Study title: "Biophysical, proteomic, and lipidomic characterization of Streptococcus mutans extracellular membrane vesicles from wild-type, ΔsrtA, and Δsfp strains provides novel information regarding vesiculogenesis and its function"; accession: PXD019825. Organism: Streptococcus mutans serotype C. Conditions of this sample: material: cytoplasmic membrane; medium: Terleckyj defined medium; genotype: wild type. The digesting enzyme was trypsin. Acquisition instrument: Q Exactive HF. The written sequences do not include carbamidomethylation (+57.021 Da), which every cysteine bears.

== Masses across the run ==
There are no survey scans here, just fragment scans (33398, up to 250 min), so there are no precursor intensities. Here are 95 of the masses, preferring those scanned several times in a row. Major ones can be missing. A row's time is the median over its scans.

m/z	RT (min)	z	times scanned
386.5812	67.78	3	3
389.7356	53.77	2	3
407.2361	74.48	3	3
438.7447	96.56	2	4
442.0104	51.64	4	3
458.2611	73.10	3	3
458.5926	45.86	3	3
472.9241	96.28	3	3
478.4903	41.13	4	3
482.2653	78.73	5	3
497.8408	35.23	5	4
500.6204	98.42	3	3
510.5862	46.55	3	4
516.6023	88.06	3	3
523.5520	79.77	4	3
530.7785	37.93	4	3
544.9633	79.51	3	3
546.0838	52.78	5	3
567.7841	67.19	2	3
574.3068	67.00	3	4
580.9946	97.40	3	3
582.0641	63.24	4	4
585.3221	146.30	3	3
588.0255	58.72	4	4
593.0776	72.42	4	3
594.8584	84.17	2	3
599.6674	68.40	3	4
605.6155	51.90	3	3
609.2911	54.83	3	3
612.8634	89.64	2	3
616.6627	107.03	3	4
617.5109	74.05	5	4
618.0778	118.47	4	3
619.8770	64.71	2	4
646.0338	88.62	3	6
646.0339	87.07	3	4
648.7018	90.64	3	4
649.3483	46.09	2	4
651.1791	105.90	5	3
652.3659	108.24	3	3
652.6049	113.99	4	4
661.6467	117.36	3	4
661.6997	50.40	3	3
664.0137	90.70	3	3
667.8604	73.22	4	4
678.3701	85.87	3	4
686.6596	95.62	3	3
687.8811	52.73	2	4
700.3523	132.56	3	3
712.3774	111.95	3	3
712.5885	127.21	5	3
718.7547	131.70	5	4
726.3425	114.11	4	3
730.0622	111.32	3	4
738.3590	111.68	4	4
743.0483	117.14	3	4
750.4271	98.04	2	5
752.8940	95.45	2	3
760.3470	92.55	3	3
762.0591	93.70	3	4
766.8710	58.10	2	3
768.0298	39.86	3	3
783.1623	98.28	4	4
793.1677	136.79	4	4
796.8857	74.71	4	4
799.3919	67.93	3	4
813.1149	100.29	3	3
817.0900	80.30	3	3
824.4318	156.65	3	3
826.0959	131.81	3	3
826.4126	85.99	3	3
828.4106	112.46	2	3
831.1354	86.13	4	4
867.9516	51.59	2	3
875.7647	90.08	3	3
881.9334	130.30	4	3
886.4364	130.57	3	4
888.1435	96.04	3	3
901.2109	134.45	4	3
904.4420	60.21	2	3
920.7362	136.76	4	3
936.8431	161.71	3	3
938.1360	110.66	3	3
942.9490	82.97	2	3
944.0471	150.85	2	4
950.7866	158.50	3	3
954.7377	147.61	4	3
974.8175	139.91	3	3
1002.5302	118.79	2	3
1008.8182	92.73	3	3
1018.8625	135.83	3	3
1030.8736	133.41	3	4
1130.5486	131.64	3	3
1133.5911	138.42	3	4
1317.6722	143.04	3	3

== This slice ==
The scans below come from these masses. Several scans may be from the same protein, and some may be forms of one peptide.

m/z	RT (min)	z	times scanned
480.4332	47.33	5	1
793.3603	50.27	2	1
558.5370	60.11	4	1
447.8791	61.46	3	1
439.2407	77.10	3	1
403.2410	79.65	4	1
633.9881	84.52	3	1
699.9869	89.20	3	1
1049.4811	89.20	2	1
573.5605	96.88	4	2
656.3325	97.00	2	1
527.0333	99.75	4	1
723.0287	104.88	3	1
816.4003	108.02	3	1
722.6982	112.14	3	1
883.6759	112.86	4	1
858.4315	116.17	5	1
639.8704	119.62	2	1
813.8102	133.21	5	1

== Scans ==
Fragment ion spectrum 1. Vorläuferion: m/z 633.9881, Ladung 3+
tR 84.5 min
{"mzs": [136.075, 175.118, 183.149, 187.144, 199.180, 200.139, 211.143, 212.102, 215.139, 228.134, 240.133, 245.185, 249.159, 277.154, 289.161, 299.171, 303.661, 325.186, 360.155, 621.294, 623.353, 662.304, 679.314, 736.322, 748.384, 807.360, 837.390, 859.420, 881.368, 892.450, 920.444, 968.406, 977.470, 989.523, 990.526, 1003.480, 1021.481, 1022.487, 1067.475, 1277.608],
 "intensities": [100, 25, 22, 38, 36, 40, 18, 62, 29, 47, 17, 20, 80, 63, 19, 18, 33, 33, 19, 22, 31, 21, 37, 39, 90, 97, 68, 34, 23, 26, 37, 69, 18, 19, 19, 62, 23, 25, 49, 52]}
Interpreted peaks: 175.118 [y1], 289.161 [y3], 679.314 [y6], 881.368 [y8], 968.406 [y9], 1067.475 [y10], 1277.608 [y12], 228.134 [b2], 299.171 [b3], 623.353 [b6], 200.139 [a2], 325.186 [PNI internal]
Match: NLAPNIPIVSSDNFEGGR
How sure: 99%
From: Sucrose operon repressor (scrR, Q54430)

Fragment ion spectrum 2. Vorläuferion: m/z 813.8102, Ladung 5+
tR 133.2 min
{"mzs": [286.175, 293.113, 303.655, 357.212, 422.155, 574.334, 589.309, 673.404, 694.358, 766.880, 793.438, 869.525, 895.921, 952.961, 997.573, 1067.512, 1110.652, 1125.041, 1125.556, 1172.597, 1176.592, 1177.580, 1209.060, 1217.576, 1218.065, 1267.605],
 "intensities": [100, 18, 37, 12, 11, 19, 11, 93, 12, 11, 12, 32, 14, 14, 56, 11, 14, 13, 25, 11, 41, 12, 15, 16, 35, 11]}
Interpreted peaks: no ion series assigned
Match: unidentified

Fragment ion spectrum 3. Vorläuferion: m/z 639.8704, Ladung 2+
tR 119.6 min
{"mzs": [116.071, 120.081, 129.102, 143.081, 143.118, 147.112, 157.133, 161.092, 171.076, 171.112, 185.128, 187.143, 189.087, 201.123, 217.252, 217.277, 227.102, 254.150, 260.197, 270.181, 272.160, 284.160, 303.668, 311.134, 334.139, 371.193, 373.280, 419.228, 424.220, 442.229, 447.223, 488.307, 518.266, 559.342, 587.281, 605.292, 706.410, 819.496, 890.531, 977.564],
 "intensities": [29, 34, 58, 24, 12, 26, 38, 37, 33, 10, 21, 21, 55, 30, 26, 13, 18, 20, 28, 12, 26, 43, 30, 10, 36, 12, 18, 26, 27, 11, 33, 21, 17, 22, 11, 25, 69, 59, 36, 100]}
Interpreted peaks: 147.112 [y1], 260.197 [y2], 373.280 [y3], 488.307 [y4], 559.342 [y5], 706.410 [y6], 819.496 [y7], 890.531 [y8], 977.564 [y9], 189.087 [b2], 129.102 [y1-H2O], 171.076 [b2-H2O], 284.160 [b3-H2O], 371.193 [b4-H2O], 442.229 [b5-H2O], 161.092 [a2], 157.133 [AI-CO internal], 185.128 [AI internal], 201.123 [IS internal], 254.150 [ISA-H2O internal], 272.160 [ISA internal], 334.139 [FAD internal], 419.228 [SAIF internal], 447.223 [IFAD internal], 120.081 [immonium F]
Match: STISAIFADILK
How sure: 99%
From: Chorismate mutase (IGS65_001875, A0AAX1K3H8)

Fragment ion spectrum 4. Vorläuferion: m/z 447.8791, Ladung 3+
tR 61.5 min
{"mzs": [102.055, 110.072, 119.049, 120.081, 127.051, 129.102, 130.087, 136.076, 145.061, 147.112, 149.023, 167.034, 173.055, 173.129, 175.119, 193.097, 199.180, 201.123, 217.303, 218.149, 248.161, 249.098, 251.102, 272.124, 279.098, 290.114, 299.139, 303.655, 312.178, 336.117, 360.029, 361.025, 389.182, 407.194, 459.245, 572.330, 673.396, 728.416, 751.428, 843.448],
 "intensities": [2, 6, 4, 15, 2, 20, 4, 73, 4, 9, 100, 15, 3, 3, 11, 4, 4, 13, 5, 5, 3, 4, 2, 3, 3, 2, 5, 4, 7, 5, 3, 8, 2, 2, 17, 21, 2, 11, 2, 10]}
Interpreted peaks: 175.119 [y1], 312.178 [y2], 459.245 [y3], 572.330 [y4], 728.416 [y6], 843.448 [y7], 173.055 [b2], 336.117 [b3], 145.061 [a2], 251.102 [YD-CO internal], 272.124 [DGV internal], 279.098 [YD internal], 110.072 [immonium H], 120.081 [immonium F], 136.076 [immonium Y]
Match: DGYYDGVIFHR
How sure: 99%
From: peptidylprolyl isomerase (IGS65_005480, A0AAX1JZU1)

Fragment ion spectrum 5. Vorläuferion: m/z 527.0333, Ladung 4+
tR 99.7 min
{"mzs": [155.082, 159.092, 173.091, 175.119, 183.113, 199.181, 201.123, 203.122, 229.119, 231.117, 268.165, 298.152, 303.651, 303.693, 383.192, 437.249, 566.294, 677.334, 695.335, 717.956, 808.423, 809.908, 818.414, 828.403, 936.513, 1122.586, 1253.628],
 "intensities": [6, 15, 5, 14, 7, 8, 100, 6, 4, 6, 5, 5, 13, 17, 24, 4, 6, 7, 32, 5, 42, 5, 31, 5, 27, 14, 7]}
Interpreted peaks: 175.119 [y1], 437.249 [y3], 566.294 [y4], 695.335 [y5], 808.423 [y6], 936.513 [y7], 1122.586 [y8], 1253.628 [y9], 818.414 [y13++], 229.119 [b2], 677.334 [y5-H2O], 809.908 [y13-NH3++], 201.123 [a2], 155.082 [PG internal], 268.165 [PGL internal], 383.192 [PGLD internal], 159.092 [immonium W]
Match: DLIKPGLDMWKIEEYVR
How sure: 99%
From: Methionine aminopeptidase (map, A0AAX1K346)

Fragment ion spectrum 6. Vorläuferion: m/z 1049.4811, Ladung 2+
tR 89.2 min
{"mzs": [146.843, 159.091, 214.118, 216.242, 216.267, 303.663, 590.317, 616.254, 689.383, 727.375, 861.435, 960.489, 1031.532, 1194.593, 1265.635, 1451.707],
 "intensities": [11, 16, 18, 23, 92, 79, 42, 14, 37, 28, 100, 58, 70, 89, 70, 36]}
Interpreted peaks: 590.317 [y5], 689.383 [y6], 861.435 [y8], 960.489 [y9], 1031.532 [y10], 1194.593 [y11], 1265.635 [y12], 1451.707 [y13], 214.118 [b3], 159.091 [immonium W]
Match: GGVADSCWAYAVGDVSQEVK
How sure: 90%
From: Methionine aminopeptidase (map, A0AAX1K346)

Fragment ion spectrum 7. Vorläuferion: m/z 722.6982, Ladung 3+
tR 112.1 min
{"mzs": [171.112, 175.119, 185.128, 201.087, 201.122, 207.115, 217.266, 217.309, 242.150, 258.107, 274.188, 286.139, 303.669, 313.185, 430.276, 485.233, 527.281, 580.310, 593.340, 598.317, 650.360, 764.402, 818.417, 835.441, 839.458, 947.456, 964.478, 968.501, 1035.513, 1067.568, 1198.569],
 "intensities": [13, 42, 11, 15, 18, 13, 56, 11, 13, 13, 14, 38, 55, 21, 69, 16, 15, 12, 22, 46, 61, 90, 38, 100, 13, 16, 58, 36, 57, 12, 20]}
Interpreted peaks: 175.119 [y1], 274.188 [y2], 430.276 [y4], 593.340 [y5], 650.360 [y6], 764.402 [y7], 835.441 [y8], 964.478 [y9], 1035.513 [y10], 1198.569 [y11], 171.112 [b2], 286.139 [b3], 527.281 [b6], 598.317 [b7], 839.458 [b9], 968.501 [b10], 818.417 [y8-NH3], 947.456 [y9-NH3], 580.310 [b7-H2O], 185.128 [AI internal], 201.087 [AE internal], 242.150 [IQ internal], 258.107 [QE internal], 313.185 [AIQ internal]
Match: IGDIGAAIQEYAEANGYGVVR
How sure: 99%
From: Methionine aminopeptidase (map, A0AAX1K346)

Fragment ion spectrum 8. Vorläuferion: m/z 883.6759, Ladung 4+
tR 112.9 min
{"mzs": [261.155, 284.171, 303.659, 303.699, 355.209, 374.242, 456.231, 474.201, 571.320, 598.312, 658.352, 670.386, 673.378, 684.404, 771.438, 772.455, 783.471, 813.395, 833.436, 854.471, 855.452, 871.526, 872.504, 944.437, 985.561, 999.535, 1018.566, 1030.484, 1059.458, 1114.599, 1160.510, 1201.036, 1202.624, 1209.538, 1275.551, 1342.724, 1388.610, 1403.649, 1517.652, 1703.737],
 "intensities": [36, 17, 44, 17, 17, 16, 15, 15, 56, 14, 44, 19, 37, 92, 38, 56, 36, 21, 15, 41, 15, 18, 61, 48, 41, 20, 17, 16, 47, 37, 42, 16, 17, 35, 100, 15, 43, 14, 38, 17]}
Interpreted peaks: 284.171 [y2], 355.209 [y3], 598.312 [y5], 813.395 [y7], 944.437 [y8], 1059.458 [y9], 1160.510 [y10], 1275.551 [y11], 1388.610 [y12], 1517.652 [y13], 1703.737 [y14], 1209.538 [y21++], 658.352 [b6], 771.438 [b7], 872.504 [b8], 985.561 [b9], 1114.599 [b10], 1342.724 [b12], 1201.036 [y21-NH3++], 854.471 [b8-H2O], 855.452 [b8-NH3]
Match: LKEGMVLTIEPMINTGTWEIDTDMNTGWAHK
How sure: 99%
From: Methionine aminopeptidase (map, A0AAX1K346)

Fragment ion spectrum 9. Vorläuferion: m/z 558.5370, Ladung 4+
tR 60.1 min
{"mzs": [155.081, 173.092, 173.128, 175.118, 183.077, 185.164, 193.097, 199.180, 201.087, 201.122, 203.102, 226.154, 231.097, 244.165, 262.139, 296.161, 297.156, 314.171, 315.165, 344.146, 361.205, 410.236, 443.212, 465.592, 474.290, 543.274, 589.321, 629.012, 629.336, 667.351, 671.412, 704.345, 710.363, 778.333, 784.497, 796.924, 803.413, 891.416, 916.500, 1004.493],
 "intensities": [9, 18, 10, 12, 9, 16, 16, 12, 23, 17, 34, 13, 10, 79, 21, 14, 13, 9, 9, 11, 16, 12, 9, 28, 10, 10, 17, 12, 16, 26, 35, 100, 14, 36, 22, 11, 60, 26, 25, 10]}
Interpreted peaks: no ion series assigned
Match: no confident match

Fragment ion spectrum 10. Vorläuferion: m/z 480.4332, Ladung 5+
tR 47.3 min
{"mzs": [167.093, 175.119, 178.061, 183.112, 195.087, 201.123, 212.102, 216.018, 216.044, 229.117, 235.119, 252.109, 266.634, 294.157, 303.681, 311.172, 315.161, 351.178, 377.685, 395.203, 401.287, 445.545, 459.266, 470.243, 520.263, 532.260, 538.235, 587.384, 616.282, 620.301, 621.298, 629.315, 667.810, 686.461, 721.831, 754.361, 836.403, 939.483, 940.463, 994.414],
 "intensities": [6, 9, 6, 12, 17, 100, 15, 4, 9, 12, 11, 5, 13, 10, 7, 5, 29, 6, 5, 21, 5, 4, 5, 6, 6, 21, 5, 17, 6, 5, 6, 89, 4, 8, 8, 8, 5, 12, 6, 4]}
Interpreted peaks: 175.119 [y1], 395.203 [y3], 532.260 [y4], 266.634 [y4++], 629.315 [y5], 315.161 [y5++], 939.483 [y8], 470.243 [y8++], 667.810 [y11++], 445.545 [y11+++], 229.117 [b2], 201.123 [a2], 167.093 [GH-CO internal], 195.087 [GH internal], 212.102 [PN internal], 235.119 [PH internal], 252.109 [GHG internal], 294.157 [VGH internal], 311.172 [PNV internal], 351.178 [VGHG internal]
Match: DLVGHGVGPTMHEEPNVPHYGR
How sure: 90%
From: Methionine aminopeptidase (map, A0AAX1K346)

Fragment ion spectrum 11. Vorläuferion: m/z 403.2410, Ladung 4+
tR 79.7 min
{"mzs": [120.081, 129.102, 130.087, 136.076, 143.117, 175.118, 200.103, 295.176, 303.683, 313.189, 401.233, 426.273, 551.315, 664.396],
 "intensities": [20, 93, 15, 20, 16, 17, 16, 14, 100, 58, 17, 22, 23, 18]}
Interpreted peaks: 551.315 [y4], 664.396 [y5], 401.233 [y6++], 200.103 [b2], 313.189 [b3], 426.273 [b4], 129.102 [y1-H2O], 130.087 [y1-NH3], 295.176 [b3-H2O], 120.081 [immonium F]
Match: QAIIQAALHLFKEK
How sure: 90%
From: Transcriptional regulator (TetR family) (SMU_1361c, Q8DTH8)

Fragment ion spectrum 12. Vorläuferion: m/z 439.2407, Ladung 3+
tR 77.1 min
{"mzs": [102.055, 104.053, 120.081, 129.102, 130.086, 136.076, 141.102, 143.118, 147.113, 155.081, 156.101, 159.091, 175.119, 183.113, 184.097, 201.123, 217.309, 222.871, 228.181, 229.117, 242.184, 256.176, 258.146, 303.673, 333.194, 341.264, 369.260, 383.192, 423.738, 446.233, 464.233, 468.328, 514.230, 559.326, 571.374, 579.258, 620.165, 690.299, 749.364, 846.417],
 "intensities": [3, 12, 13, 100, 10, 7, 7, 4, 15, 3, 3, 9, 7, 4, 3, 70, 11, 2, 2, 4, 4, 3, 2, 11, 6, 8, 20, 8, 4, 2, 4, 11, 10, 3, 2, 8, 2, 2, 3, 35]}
Relative to scan 5, the neutral mass is about 789.40 Da lighter. Recurring here: that scan's b2. Moved by the same mass: scan 5's y7 to 147.113 (y1 here), y9 to 464.233 (y3 here).
Interpreted peaks: 147.113 [y1], 333.194 [y2], 464.233 [y3], 579.258 [y4], 749.364 [y6], 846.417 [y7], 229.117 [b2], 129.102 [y1-H2O], 130.086 [y1-NH3], 201.123 [a2], 155.081 [PG internal], 242.184 [IK internal], 383.192 [PGLD internal], 514.230 [PGLDM internal], 104.053 [immonium M], 159.091 [immonium W]
Match: DLIKPGLDMWK
How sure: 99%
From: Methionine aminopeptidase (map, A0AAX1K346)

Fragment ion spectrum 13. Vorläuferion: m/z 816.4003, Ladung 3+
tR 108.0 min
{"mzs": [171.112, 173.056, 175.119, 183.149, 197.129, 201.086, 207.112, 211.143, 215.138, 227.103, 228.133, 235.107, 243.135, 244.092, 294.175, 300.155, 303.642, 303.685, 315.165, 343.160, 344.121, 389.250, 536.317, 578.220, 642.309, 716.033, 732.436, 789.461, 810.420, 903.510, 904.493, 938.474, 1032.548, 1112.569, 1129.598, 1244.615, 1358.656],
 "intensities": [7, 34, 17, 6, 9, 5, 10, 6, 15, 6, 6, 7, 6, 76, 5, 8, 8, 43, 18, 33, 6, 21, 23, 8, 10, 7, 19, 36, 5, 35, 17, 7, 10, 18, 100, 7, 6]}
Interpreted peaks: 175.119 [y1], 389.250 [y3], 536.317 [y4], 732.436 [y6], 789.461 [y7], 903.510 [y8], 1032.548 [y9], 1129.598 [y10], 1244.615 [y11], 1358.656 [y12], 173.056 [b2], 244.092 [b3], 343.160 [b4], 642.309 [b7], 1112.569 [y10-NH3], 315.165 [a4], 171.112 [AV internal], 197.129 [PV internal], 201.086 [AE internal], 207.112 [SF-CO internal], 215.138 [TL internal], 227.103 [PE internal], 228.133 [GAV internal], 235.107 [SF internal], 300.155 [VAE internal], 344.121 [NND internal]
Match: DGAVVAEVSFNNDPENGPVFTLR
How sure: 99%
From: DUF1797 family protein (SMU_564, Q8DVC8)

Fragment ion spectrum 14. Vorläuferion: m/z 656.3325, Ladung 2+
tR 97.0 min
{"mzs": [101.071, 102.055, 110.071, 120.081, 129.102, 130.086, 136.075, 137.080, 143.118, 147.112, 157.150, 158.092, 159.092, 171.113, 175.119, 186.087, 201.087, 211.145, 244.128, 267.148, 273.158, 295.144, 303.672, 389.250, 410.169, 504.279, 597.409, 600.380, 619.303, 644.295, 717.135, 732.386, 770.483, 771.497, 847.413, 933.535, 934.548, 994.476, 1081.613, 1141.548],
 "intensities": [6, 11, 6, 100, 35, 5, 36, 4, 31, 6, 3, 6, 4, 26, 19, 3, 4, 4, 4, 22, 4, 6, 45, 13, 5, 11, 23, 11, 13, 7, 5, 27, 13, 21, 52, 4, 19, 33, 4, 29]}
Interpreted peaks: 175.119 [y1], 389.250 [y3], 504.279 [y4], 619.303 [y5], 732.386 [y6], 847.413 [y7], 994.476 [y8], 1141.548 [y9], 171.113 [b2], 158.092 [y1-NH3], 143.118 [a2], 267.148 [FF-CO internal], 295.144 [FF internal], 410.169 [FFD internal], 120.081 [immonium F]
Match: AVFFDIDDTLR
How sure: 99%
From: peptidylprolyl isomerase (IGS65_005480, A0AAX1JZU1)

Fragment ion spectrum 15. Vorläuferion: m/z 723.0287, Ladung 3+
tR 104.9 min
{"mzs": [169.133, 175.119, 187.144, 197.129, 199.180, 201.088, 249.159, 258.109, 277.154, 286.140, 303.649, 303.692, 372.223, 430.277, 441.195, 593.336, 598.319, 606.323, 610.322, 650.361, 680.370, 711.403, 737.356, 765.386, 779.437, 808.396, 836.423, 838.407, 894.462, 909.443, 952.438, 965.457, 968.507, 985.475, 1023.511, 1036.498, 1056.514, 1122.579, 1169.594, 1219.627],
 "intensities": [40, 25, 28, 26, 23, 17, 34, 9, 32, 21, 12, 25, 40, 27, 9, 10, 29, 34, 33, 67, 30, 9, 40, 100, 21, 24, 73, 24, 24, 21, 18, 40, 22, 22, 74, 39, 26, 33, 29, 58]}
Against scan 7, the neutral mass is about 0.99 Da heavier. Recurring here: that scan's b3, b7, b10, y1, y4, y5 and y6. Moved by the same mass: scan 7's y7 to 765.386, y8 to 836.423, y9 to 965.457, y10 to 1036.498.
Interpreted peaks: 175.119 [y1], 430.277 [y4], 593.336 [y5], 650.361 [y6], 765.386 [y7], 836.423 [y8], 965.457 [y9], 1036.498 [y10], 286.140 [b3], 598.319 [b7], 711.403 [b8], 968.507 [b10]
Match: IGDIGAAIQEYAEAN[+0.9840]GYGVVR
How sure: 99%
From: Methionine aminopeptidase (map, A0AAX1K346)

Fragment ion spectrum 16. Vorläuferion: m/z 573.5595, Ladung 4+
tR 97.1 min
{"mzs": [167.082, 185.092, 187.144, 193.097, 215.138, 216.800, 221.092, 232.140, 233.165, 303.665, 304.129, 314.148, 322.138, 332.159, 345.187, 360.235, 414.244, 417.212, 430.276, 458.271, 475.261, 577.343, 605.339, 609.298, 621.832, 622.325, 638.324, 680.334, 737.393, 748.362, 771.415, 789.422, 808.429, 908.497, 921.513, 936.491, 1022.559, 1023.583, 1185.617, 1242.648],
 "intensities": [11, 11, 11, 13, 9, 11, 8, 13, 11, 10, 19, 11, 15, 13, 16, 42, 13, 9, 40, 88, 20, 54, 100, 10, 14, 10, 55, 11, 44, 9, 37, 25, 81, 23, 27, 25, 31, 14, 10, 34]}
Interpreted peaks: 360.235 [y3], 475.261 [y4], 638.324 [y5], 737.393 [y6], 808.429 [y7], 921.513 [y8], 1022.559 [y9], 1185.617 [y10], 1242.648 [y11], 621.832 [y11++], 345.187 [b3], 458.271 [b4], 605.339 [b5], 789.422 [b7], 936.491 [b8], 771.415 [b7-H2O], 430.276 [a4], 577.343 [a5], 908.497 [a8], 167.082 [PS-H2O internal], 185.092 [PS internal], 187.144 [TI-CO internal], 193.097 [GY-CO internal], 215.138 [TI internal], 221.092 [GY internal], 304.129 [GYT-H2O internal], 314.148 [FPS-H2O internal], 322.138 [GYT internal], 332.159 [FPS internal]
Match: RSTIFPSFIGYTIAVYDGRK
How sure: 99%
From: Small ribosomal subunit protein uS19 (rpsS, A0AAX1K100)

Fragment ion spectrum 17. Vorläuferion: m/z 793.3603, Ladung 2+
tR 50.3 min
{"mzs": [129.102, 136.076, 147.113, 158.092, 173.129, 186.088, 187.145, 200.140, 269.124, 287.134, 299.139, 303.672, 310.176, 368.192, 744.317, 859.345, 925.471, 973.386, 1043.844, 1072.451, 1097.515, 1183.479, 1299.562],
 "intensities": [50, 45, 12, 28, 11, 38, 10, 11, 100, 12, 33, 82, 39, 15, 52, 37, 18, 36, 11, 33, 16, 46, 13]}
Interpreted peaks: no ion series assigned
Match: not identified

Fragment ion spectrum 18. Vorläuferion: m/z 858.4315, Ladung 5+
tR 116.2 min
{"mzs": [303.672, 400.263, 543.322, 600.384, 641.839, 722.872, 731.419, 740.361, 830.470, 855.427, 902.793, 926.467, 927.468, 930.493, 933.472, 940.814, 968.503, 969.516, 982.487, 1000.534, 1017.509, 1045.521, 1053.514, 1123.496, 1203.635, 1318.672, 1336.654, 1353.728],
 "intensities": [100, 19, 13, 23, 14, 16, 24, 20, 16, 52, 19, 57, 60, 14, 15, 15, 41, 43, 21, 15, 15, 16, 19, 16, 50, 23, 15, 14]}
Interpreted peaks: no ion series assigned
Match: unidentified

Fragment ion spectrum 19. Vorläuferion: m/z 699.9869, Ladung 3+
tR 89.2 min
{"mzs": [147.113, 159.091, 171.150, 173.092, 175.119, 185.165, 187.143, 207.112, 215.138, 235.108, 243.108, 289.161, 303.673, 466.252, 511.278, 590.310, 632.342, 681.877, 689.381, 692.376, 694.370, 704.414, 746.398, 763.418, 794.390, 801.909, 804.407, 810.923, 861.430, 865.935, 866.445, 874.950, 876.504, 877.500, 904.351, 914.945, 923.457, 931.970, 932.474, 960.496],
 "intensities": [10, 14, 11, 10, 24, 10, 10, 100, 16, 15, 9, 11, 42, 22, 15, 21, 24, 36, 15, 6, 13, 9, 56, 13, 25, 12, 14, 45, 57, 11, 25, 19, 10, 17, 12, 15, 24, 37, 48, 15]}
Same neutral mass as scan 6, at another charge and at about the same time. The peaks in common include scan 6's y5, y6, y8 and y9.
Interpreted peaks: 147.113 [y1], 590.310 [y5], 689.381 [y6], 804.407 [y7], 861.430 [y8], 960.496 [y9], 904.351 [b9], 159.091 [immonium W]
Match: GGVADSCWAYAVGDVSQEVK
How sure: 90%
From: Methionine aminopeptidase (map, A0AAX1K346)

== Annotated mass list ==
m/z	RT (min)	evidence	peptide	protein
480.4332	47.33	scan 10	DLVGHGVGPTMHEEPNVPHYGR	map
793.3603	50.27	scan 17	unlabelled	-
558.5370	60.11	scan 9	unlabelled	-
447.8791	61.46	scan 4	DGYYDGVIFHR	peptidylprolyl isomerase (A0AAX1JZU1)
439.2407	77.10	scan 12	DLIKPGLDMWK	map
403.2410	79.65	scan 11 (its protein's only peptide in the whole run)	QAIIQAALHLFKEK	Transcriptional regulator (TetR family) (Q8DTH8) (rests on one peptide)
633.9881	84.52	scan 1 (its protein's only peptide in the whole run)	NLAPNIPIVSSDNFEGGR	scrR (rests on one peptide)
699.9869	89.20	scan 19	GGVADSCWAYAVGDVSQEVK	map
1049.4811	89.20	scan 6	GGVADSCWAYAVGDVSQEVK	map
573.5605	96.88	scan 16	RSTIFPSFIGYTIAVYDGRK	rpsS
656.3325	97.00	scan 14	AVFFDIDDTLR	peptidylprolyl isomerase (A0AAX1JZU1)
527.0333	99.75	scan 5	DLIKPGLDMWKIEEYVR	map
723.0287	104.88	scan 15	IGDIGAAIQEYAEAN[+0.9840]GYGVVR	map
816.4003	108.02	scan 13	DGAVVAEVSFNNDPENGPVFTLR	DUF1797 family protein (Q8DVC8)
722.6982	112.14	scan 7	IGDIGAAIQEYAEANGYGVVR	map
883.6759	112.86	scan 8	LKEGMVLTIEPMINTGTWEIDTDMNTGWAHK	map
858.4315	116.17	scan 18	unlabelled	-
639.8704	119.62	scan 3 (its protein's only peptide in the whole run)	STISAIFADILK	Chorismate mutase (A0AAX1K3H8) (rests on one peptide)
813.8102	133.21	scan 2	unlabelled	-

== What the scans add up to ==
- Scans 4 and 14: 2 peptides of peptidylprolyl isomerase (IGS65_005480, A0AAX1JZU1). These scans cover residues 14-24 and 317-327 of its 471 residues.
- Scans 5, 6, 7, 8, 10, 12, 15 and 19: 6 peptides of Methionine aminopeptidase (map, A0AAX1K346). These scans cover residues 29-45, 132-151, 174-216 and 223-253 of its 286 residues.